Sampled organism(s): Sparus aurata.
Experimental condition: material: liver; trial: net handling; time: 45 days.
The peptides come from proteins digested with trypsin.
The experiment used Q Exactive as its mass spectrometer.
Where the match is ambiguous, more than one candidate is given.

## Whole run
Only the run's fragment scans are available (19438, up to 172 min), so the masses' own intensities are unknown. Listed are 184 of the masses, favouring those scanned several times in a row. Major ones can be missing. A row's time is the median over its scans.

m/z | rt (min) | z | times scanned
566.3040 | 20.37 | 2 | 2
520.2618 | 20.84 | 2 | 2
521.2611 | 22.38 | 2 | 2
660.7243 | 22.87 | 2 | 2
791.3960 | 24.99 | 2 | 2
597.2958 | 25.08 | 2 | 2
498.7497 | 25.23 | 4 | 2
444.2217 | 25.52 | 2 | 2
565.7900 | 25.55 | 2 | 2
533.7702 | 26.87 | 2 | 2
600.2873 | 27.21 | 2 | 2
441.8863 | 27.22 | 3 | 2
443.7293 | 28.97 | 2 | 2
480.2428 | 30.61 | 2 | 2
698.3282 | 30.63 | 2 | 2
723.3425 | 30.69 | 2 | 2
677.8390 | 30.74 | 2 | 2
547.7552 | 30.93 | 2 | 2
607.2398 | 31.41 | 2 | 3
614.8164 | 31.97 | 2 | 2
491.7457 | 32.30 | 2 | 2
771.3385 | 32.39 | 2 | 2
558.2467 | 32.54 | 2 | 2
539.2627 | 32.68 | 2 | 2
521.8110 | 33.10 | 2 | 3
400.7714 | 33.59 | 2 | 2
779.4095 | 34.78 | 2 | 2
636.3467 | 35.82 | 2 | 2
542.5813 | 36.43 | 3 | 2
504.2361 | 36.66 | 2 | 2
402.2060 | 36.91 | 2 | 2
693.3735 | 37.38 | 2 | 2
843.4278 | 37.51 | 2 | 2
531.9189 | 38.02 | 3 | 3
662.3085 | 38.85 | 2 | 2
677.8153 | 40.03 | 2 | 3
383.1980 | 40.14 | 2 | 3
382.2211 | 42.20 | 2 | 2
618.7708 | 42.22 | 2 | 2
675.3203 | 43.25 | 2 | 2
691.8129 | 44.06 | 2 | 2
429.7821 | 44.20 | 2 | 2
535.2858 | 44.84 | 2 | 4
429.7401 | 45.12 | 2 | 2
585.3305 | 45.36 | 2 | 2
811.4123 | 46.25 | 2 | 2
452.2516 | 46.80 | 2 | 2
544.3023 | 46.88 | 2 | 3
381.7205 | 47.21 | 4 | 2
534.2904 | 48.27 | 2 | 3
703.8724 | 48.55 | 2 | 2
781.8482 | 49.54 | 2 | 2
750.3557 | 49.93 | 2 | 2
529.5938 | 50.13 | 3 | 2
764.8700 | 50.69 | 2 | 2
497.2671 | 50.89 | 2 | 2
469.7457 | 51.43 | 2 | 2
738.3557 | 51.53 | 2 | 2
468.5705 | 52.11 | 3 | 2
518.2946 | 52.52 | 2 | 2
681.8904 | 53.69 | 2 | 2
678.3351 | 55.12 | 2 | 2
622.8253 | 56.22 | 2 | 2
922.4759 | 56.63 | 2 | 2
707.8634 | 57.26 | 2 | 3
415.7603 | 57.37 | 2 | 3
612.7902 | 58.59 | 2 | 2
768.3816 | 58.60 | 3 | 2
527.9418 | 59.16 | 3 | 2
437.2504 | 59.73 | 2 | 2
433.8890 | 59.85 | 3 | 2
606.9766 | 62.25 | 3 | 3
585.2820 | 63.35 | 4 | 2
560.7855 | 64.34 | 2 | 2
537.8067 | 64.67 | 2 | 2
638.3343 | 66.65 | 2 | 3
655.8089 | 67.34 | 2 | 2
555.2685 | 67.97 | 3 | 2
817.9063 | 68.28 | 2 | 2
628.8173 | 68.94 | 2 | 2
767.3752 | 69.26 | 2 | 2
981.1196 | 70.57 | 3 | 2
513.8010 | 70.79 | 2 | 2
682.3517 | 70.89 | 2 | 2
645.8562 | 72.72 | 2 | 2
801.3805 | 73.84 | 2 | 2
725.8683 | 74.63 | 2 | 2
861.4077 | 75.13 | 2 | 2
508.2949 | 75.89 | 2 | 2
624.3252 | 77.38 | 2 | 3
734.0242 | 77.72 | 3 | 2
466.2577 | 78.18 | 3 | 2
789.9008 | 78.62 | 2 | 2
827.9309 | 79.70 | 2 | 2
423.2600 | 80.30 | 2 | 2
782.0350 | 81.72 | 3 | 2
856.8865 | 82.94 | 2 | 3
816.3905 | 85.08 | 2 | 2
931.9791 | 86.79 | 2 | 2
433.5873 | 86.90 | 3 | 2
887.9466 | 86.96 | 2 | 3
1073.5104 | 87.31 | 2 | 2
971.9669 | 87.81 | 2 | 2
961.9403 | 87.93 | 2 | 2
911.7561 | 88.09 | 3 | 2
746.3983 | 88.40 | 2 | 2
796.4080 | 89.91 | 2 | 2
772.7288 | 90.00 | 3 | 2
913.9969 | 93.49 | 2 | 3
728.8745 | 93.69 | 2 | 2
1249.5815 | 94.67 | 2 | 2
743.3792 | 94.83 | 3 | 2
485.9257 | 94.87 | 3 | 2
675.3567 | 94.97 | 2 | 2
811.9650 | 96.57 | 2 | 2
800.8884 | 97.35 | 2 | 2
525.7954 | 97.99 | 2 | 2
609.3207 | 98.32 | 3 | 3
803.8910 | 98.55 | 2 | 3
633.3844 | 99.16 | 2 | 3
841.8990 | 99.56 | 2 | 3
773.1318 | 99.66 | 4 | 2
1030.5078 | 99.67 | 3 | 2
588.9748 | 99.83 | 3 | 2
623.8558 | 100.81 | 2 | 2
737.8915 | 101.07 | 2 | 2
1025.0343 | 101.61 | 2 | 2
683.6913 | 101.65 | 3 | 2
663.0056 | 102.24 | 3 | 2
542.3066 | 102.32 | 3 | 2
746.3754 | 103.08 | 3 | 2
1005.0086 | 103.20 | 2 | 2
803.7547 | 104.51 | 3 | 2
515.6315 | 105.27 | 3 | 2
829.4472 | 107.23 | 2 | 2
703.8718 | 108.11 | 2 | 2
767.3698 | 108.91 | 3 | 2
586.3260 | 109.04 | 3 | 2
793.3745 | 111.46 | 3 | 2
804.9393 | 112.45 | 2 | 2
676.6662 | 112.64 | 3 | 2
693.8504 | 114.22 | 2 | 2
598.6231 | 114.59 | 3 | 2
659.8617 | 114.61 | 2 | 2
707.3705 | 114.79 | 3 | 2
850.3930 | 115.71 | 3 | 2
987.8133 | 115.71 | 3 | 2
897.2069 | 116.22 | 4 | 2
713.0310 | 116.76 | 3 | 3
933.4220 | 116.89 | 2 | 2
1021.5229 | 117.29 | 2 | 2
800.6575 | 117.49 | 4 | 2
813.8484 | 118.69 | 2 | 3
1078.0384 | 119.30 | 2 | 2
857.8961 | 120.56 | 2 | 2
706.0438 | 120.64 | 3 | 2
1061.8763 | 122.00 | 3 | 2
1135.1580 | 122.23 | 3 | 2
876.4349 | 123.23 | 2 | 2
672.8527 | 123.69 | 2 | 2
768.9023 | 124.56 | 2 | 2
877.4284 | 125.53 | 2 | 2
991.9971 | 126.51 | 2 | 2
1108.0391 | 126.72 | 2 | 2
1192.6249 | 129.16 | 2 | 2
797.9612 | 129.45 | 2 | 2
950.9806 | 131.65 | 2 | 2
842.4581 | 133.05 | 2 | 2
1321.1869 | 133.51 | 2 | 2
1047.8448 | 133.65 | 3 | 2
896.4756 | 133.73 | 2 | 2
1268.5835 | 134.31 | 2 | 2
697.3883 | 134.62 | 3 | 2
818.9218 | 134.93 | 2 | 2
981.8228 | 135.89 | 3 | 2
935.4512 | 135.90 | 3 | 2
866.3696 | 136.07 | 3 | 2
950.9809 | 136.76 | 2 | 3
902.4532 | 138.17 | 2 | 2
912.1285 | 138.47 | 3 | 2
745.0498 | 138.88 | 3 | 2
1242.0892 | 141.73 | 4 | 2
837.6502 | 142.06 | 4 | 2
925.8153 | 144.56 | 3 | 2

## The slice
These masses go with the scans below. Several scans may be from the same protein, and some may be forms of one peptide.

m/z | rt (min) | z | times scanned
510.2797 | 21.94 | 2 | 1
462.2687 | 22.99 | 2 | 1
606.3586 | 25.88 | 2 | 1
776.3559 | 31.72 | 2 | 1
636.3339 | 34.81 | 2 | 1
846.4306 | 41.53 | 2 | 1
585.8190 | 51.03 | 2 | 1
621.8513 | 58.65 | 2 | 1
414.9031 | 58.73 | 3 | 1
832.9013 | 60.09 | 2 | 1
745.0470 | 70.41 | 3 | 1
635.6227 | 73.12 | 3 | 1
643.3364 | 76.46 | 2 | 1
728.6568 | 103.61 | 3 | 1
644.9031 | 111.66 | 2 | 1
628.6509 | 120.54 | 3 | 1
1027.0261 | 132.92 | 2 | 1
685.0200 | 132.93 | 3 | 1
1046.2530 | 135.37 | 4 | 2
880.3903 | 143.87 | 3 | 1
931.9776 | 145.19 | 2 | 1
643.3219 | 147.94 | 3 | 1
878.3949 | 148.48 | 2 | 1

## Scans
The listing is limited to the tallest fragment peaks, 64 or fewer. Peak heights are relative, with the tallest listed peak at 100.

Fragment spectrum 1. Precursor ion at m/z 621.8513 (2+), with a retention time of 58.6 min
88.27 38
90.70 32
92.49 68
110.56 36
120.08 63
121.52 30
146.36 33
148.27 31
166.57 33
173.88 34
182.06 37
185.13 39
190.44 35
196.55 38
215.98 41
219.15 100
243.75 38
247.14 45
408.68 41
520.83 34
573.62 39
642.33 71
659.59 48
Sequence: FVLGAISHSGVR - tentative, 60%; or another sequence or form - tentative, 40%
Identified fragments: 120.08 (immonium F), 219.15 (a2), 247.14 (b2), 642.33 (y6)

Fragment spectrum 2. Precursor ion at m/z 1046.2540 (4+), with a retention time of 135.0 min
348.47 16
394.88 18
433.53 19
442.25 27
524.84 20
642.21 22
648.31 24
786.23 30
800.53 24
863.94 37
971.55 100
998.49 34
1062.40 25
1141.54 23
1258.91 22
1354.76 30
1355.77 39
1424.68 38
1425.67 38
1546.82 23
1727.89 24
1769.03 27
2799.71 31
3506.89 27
Sequence: unassigned

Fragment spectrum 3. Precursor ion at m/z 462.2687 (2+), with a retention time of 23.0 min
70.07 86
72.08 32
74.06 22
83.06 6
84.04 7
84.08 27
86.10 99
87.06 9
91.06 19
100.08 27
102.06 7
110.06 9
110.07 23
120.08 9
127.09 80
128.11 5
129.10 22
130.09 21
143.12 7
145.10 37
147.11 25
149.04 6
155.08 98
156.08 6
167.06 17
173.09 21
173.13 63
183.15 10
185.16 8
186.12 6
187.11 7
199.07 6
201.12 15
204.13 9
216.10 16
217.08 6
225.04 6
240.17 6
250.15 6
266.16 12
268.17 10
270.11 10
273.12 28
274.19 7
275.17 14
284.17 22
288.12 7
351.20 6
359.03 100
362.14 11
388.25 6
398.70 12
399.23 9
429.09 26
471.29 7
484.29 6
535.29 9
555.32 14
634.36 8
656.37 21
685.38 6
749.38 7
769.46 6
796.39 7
Sequence: GPLTASIHK - firm, 99%
Identified fragments: 70.07 (immonium P), 74.06 (immonium T), 84.08 (immonium K-NH3), 86.10 (immonium L/I), 110.07 (immonium H), 127.09 (a2), 129.10 (y1-H2O), 130.09 (y1-NH3), 147.11 (y1), 155.08 (b2), 173.13 (SI-CO internal), 201.12 (SI internal), 240.17 (a3), 250.15 (b3-H2O), 266.16 (y2-H2O), 268.17 (b3), 284.17 (y2), 351.20 (b4-H2O), 484.29 (y4), 555.32 (y5), 656.37 (y6), 769.46 (y7)
Another precursor seems to contribute: ATDVM[Oxidation]IAGK/2 at m/z 461.24, with 173.09 (b2), 204.13 (y2), 275.17 (y3), 288.12 (b3), 388.25 (y4), 535.29 (y5), 634.36 (y6), 749.38 (y7)

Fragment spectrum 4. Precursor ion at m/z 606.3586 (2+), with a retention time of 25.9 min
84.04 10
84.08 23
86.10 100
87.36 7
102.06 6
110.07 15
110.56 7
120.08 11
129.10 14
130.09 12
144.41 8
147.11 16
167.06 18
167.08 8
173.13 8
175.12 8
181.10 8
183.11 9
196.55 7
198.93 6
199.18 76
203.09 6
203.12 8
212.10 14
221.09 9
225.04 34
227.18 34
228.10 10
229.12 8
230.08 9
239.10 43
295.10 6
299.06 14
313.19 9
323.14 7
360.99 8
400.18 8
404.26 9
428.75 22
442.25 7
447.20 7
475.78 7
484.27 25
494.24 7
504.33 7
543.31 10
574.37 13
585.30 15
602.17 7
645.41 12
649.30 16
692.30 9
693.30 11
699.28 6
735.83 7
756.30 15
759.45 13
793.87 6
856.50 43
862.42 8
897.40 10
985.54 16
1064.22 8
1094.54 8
Sequence: LIEPNAAVTRK - firm, 99%
Identified fragments: 84.04 (immonium E-H2O), 84.08 (immonium K-NH3), 86.10 (immonium L/I), 102.06 (immonium E), 129.10 (y1-H2O), 130.09 (y1-NH3), 147.11 (y1), 199.18 (a2), 212.10 (PN internal), 227.18 (b2), 404.26 (y3), 428.75 (y8++), 484.27 (y9-H2O++), 574.37 (y5), 645.41 (y6), 759.45 (y7), 856.50 (y8), 985.54 (y9)

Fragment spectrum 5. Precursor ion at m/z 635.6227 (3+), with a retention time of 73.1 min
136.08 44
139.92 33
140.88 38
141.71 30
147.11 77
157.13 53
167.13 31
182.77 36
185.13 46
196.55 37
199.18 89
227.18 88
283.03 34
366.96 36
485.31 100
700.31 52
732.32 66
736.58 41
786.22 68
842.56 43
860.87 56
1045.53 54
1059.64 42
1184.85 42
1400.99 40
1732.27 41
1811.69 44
Sequence: LAEQAERYEDMAGYMK - good, 90%
Identified fragments: 136.08 (immonium Y), 147.11 (y1), 157.13 (a2), 185.13 (b2), 700.31 (y6), 732.32 (y12++), 860.87 (y14++)

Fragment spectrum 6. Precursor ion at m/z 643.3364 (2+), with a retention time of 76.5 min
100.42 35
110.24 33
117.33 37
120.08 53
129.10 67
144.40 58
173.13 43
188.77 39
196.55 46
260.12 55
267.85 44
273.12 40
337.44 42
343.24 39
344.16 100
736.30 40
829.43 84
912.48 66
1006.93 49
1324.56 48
Sequence: TGNAIPDELLDK - good, 90%
Identified fragments: 129.10 (y1-H2O), 273.12 (b3), 344.16 (b4), 829.43 (y7)

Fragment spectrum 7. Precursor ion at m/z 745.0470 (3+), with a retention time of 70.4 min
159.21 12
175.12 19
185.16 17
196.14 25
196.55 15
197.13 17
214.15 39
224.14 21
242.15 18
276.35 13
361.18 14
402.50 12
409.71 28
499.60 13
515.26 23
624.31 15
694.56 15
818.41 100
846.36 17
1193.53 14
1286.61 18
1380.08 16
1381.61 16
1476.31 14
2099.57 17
Sequence: QLIVGVNKMDSTEPPYSQAR - good, 90%
Identified fragments: 175.12 (y1), 214.15 (a2), 224.14 (b2-H2O), 242.15 (b2), 361.18 (y6++), 409.71 (y7++), 624.31 (y5), 818.41 (y7), 1381.61 (y12)

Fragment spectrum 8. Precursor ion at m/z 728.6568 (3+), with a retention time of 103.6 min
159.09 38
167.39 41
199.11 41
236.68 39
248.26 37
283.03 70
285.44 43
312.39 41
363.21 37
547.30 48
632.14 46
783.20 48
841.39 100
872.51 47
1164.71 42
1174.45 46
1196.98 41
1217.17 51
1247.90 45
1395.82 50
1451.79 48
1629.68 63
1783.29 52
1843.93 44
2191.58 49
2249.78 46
Sequence: SGGDWGEEIREC[Carbamidomethyl]NFPFQR - tentative, 60%; or another sequence or form - tentative, 40%
Identified fragments: 159.09 (immonium W), 547.30 (y4), 841.39 (y13++)

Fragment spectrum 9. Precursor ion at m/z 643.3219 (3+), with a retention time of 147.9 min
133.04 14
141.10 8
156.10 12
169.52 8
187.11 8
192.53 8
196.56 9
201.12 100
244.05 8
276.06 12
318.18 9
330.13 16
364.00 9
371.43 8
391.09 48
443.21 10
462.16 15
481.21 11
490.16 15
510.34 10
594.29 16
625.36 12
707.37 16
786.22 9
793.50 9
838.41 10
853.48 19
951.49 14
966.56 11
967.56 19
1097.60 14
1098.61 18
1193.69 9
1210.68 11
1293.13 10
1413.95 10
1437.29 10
Sequence: DIC[Carbamidomethyl]DDVLMLLDDHLIK - good, 90%
Identified fragments: 133.04 (immonium C(cam)), 201.12 (a2), 330.13 (DDV internal), 391.09 (C[Carbamidomethyl]DD internal), 443.21 (DDVL internal), 481.21 (LDDH internal), 490.16 (C[Carbamidomethyl]DDV internal), 510.34 (y4), 625.36 (y5), 853.48 (y7), 966.56 (y8), 1097.60 (y9), 1098.61 (y9 iso1), 1210.68 (y10)

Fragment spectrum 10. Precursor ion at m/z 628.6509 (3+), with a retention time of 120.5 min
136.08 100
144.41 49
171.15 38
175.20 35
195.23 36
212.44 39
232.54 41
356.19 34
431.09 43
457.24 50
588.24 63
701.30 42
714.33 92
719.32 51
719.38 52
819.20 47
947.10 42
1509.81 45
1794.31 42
Sequence: MAAAGADAVLVVTPC[Carbamidomethyl]FYK - tentative, 60%; or another sequence or form - tentative, 40%
Identified fragments: 136.08 (immonium Y), 457.24 (y3), 588.24 (b7), 714.33 (y5)

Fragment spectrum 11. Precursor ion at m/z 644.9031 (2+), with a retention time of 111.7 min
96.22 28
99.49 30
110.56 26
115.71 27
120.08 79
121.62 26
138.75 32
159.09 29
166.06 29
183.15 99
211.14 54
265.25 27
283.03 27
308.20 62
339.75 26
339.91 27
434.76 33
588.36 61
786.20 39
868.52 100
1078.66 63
Sequence: LPPIPTVPLSVR - good, 90%
Identified fragments: 183.15 (a2), 211.14 (b2), 308.20 (b3), 434.76 (y8++), 588.36 (y11++), 868.52 (y8), 1078.66 (y10)

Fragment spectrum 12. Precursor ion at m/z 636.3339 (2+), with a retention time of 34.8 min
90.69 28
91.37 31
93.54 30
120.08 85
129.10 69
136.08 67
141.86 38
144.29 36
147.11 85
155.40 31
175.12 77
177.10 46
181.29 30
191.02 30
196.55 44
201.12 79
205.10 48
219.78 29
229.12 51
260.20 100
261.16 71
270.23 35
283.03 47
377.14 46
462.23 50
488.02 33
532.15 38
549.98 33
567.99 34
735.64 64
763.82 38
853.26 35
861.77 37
Sequence: unidentified

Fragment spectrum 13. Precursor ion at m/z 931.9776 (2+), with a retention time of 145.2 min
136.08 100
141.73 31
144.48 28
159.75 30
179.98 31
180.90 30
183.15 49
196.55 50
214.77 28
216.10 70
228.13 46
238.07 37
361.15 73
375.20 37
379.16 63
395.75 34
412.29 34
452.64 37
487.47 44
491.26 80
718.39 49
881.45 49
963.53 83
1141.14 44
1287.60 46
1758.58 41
Sequence: YSQFINFPIYVWASK - tentative, 60%; or another sequence or form - tentative, 40%
Identified fragments: 136.08 (immonium Y), 361.15 (b3-H2O), 375.20 (FIN internal), 379.16 (b3), 491.26 (y4), 963.53 (y8)

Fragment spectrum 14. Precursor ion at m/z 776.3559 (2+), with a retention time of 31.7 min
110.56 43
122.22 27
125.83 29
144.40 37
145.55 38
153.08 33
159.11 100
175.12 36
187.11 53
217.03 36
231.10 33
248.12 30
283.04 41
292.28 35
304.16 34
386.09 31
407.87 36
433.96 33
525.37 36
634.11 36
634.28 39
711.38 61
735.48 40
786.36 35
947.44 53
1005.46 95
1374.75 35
Sequence: not identified

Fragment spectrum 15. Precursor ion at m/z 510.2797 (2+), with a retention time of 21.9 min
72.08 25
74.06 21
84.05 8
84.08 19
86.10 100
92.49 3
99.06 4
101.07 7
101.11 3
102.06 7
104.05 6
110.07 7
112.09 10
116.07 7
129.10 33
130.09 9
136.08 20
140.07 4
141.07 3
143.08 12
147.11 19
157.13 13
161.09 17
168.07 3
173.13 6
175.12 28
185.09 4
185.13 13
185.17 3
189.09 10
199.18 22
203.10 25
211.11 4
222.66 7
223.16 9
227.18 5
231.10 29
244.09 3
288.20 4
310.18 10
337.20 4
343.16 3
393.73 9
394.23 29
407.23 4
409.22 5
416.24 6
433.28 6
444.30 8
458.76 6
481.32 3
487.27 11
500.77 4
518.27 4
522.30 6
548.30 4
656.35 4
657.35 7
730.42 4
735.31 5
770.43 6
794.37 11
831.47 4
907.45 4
Sequence: TSTGHLIYK - fair, 75%; or another sequence or form - speculative, 25%
Identified fragments: 74.06 (a1), 84.08 (immonium K-NH3), 86.10 (immonium L/I), 101.11 (immonium K), 110.07 (immonium H), 129.10 (y1-H2O), 130.09 (y1-NH3), 136.08 (immonium Y), 147.11 (y1), 161.09 (a2), 189.09 (b2), 310.18 (y2), 337.20 (y5++), 407.23 (y7-H2O++), 409.22 (TGHL internal), 416.24 (y7++), 730.42 (y6), 831.47 (y7)

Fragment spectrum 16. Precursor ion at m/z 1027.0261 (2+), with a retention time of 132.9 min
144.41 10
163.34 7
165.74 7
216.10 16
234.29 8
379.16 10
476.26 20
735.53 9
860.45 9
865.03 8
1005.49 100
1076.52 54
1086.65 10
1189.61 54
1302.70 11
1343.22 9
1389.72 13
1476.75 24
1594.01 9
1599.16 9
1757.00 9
Sequence: VVSQYSSLLAPMSVDAVMR - good, 90%
Identified fragments: 216.10 (SQ internal), 379.16 (SQY internal), 476.26 (y4), 1005.49 (y9), 1076.52 (y10), 1189.61 (y11), 1302.70 (y12), 1389.72 (y13), 1476.75 (y14)

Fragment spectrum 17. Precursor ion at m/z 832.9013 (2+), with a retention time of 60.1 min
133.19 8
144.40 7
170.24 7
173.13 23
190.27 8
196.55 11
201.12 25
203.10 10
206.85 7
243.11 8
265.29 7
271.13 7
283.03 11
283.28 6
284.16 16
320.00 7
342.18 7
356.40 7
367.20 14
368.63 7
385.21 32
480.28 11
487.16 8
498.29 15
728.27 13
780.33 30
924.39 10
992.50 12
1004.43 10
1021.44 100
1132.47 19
Sequence: TVTTLQPGSPC[Carbamidomethyl]NDFK - good, 90%
Identified fragments: 173.13 (a2), 201.12 (b2), 203.10 (TT internal), 284.16 (b3-H2O), 385.21 (b4-H2O), 487.16 (PC[Carbamidomethyl]ND internal), 498.29 (b5-H2O), 780.33 (y6), 924.39 (y8), 1004.43 (y9-NH3), 1021.44 (y9), 1132.47 (y10-NH3)

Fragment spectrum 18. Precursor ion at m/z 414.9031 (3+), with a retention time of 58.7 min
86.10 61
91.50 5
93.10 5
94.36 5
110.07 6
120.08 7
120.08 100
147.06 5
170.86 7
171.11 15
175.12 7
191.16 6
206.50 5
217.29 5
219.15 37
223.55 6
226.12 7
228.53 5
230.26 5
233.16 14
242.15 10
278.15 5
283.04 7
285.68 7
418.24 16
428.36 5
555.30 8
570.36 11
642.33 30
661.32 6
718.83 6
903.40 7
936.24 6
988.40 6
Sequence: FVLGAISHSGVR - good, 90%
Identified fragments: 86.10 (immonium L/I), 110.07 (immonium H), 120.08 (immonium F), 171.11 (LG internal), 175.12 (y1), 219.15 (a2), 242.15 (LGA internal), 278.15 (y5++), 418.24 (y4), 555.30 (y5), 642.33 (y6)

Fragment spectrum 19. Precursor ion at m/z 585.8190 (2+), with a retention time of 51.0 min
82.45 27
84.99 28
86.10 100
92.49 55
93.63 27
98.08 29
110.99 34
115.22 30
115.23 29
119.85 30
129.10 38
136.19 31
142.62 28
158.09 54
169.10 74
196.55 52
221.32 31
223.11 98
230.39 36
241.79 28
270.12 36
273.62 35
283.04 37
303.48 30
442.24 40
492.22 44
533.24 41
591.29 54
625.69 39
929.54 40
Sequence: NAPALLVAC[Carbamidomethyl]NK - tentative, 60%; or another sequence or form - tentative, 40%
Identified fragments: 86.10 (immonium L/I), 129.10 (y1-H2O), 158.09 (a2), 492.22 (y4), 591.29 (y5)

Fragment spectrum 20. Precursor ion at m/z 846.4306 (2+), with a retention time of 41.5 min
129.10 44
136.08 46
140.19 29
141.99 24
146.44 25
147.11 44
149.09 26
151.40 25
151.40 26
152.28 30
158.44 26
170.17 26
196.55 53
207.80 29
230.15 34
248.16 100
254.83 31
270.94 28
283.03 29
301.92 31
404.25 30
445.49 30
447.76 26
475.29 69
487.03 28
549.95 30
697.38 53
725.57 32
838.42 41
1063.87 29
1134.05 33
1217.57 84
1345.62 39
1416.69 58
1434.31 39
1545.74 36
Sequence: RGPC[Carbamidomethyl]IIYNQDAGVTK - good, 90%
Identified fragments: 129.10 (y1-H2O), 136.08 (immonium Y), 147.11 (y1), 230.15 (y2-H2O), 248.16 (y2), 404.25 (y4), 475.29 (y5), 697.38 (b6), 1217.57 (b10), 1345.62 (b12), 1545.74 (b14)

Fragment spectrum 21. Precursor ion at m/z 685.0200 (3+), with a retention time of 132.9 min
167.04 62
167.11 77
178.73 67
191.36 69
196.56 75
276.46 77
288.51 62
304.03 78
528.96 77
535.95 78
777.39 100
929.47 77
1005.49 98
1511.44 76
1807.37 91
Sequence: VVSQYSSLLAPMSVDAVMR - tentative, 60%; or another sequence or form - tentative, 40%
Identified fragments: 777.39 (y7), 1005.49 (y9)

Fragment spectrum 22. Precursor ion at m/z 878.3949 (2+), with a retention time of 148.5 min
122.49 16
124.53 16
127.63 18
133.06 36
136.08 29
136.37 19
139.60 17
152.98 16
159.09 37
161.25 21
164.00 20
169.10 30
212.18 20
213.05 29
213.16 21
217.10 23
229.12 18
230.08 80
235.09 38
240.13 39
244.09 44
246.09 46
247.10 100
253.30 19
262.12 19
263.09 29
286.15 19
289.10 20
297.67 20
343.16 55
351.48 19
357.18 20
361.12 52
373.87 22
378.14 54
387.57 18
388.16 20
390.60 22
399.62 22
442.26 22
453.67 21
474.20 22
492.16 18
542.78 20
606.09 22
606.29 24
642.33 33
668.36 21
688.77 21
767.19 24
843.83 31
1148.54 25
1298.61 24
Sequence: VSAFNSWIDQVMMNN - good, 90%
Identified fragments: 133.06 (y1), 159.09 (immonium W), 169.10 (b2-H2O), 230.08 (y2-NH3), 240.13 (b3-H2O), 247.10 (y2), 343.16 (DQV internal), 357.18 (IDQ internal), 361.12 (y3-NH3), 378.14 (y3), 388.16 (NSW internal), 474.20 (DQVM internal), 492.16 (y4-NH3), 606.29 (b6), 1148.54 (b10)

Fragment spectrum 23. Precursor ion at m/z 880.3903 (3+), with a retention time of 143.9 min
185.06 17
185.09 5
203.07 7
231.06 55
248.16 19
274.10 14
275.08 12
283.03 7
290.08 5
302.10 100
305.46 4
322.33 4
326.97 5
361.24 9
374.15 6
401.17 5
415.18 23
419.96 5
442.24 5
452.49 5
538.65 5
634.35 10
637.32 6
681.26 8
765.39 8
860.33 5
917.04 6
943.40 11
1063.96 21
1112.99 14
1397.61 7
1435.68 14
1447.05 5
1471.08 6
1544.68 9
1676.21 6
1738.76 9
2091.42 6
Sequence: DDAIVC[Carbamidomethyl]NIGHFDC[Carbamidomethyl]EIDMSWLTK - good, 90%
Identified fragments: 203.07 (a2), 231.06 (b2), 248.16 (y2), 274.10 (a3), 275.08 (C[Carbamidomethyl]N internal), 290.08 (C[Carbamidomethyl]E internal), 302.10 (b3), 361.24 (y3), 374.15 (VC[Carbamidomethyl]N internal), 415.18 (b4), 634.35 (y5), 765.39 (y6), 1112.99 (y18++), 1397.61 (y11), 1544.68 (y12), 1738.76 (y14)

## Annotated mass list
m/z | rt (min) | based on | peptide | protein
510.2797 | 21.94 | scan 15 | TSTGHLIYK (uncertain) | Elongation factor 1-alpha (A0A671YVJ2), if the peptide is right
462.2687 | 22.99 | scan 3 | GPLTASIHK | kng1
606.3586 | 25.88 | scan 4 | LIEPNAAVTRK | HOGA1
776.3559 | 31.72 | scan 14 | not assigned | -
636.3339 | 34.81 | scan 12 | not assigned | -
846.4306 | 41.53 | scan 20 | RGPC[Carbamidomethyl]IIYNQDAGVTK | RPL4
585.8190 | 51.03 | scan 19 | NAPALLVAC[Carbamidomethyl]NK (uncertain) | srprb, if the peptide is right
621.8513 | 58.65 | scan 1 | FVLGAISHSGVR (uncertain) | Uncharacterized protein (A0A671Y5V6), if the peptide is right
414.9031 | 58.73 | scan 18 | FVLGAISHSGVR | Uncharacterized protein (A0A671Y5V6)
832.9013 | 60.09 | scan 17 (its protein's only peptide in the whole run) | TVTTLQPGSPC[Carbamidomethyl]NDFK | adam10a (rests on one peptide)
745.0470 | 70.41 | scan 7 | QLIVGVNKMDSTEPPYSQAR | Elongation factor 1-alpha (A0A671YVJ2)
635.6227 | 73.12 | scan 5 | LAEQAERYEDMAGYMK | ywhaq
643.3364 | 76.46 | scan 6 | TGNAIPDELLDK | THOP1
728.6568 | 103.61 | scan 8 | SGGDWGEEIREC[Carbamidomethyl]NFPFQR (uncertain) | lgals2b, if the peptide is right
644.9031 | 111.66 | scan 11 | LPPIPTVPLSVR | tomm34
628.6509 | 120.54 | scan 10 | MAAAGADAVLVVTPC[Carbamidomethyl]FYK (uncertain) | HOGA1, if the peptide is right
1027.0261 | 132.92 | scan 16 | VVSQYSSLLAPMSVDAVMR | CCT4
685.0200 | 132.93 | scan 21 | VVSQYSSLLAPMSVDAVMR (uncertain) | CCT4, if the peptide is right
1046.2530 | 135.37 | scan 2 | not assigned | -
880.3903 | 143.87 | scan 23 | DDAIVC[Carbamidomethyl]NIGHFDC[Carbamidomethyl]EIDMSWLTK | AHCY
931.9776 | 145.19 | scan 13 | YSQFINFPIYVWASK (uncertain) | HSP90B1, if the peptide is right
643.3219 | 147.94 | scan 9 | DIC[Carbamidomethyl]DDVLMLLDDHLIK | ywhaq
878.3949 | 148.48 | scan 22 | VSAFNSWIDQVMMNN | ela3l

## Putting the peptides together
- Scans 5 and 9: 2 peptides of 14-3-3 domain-containing protein (ywhaq, A0A671YPV9). These scans cover residues 13-28 and 105-120 of its 312 residues.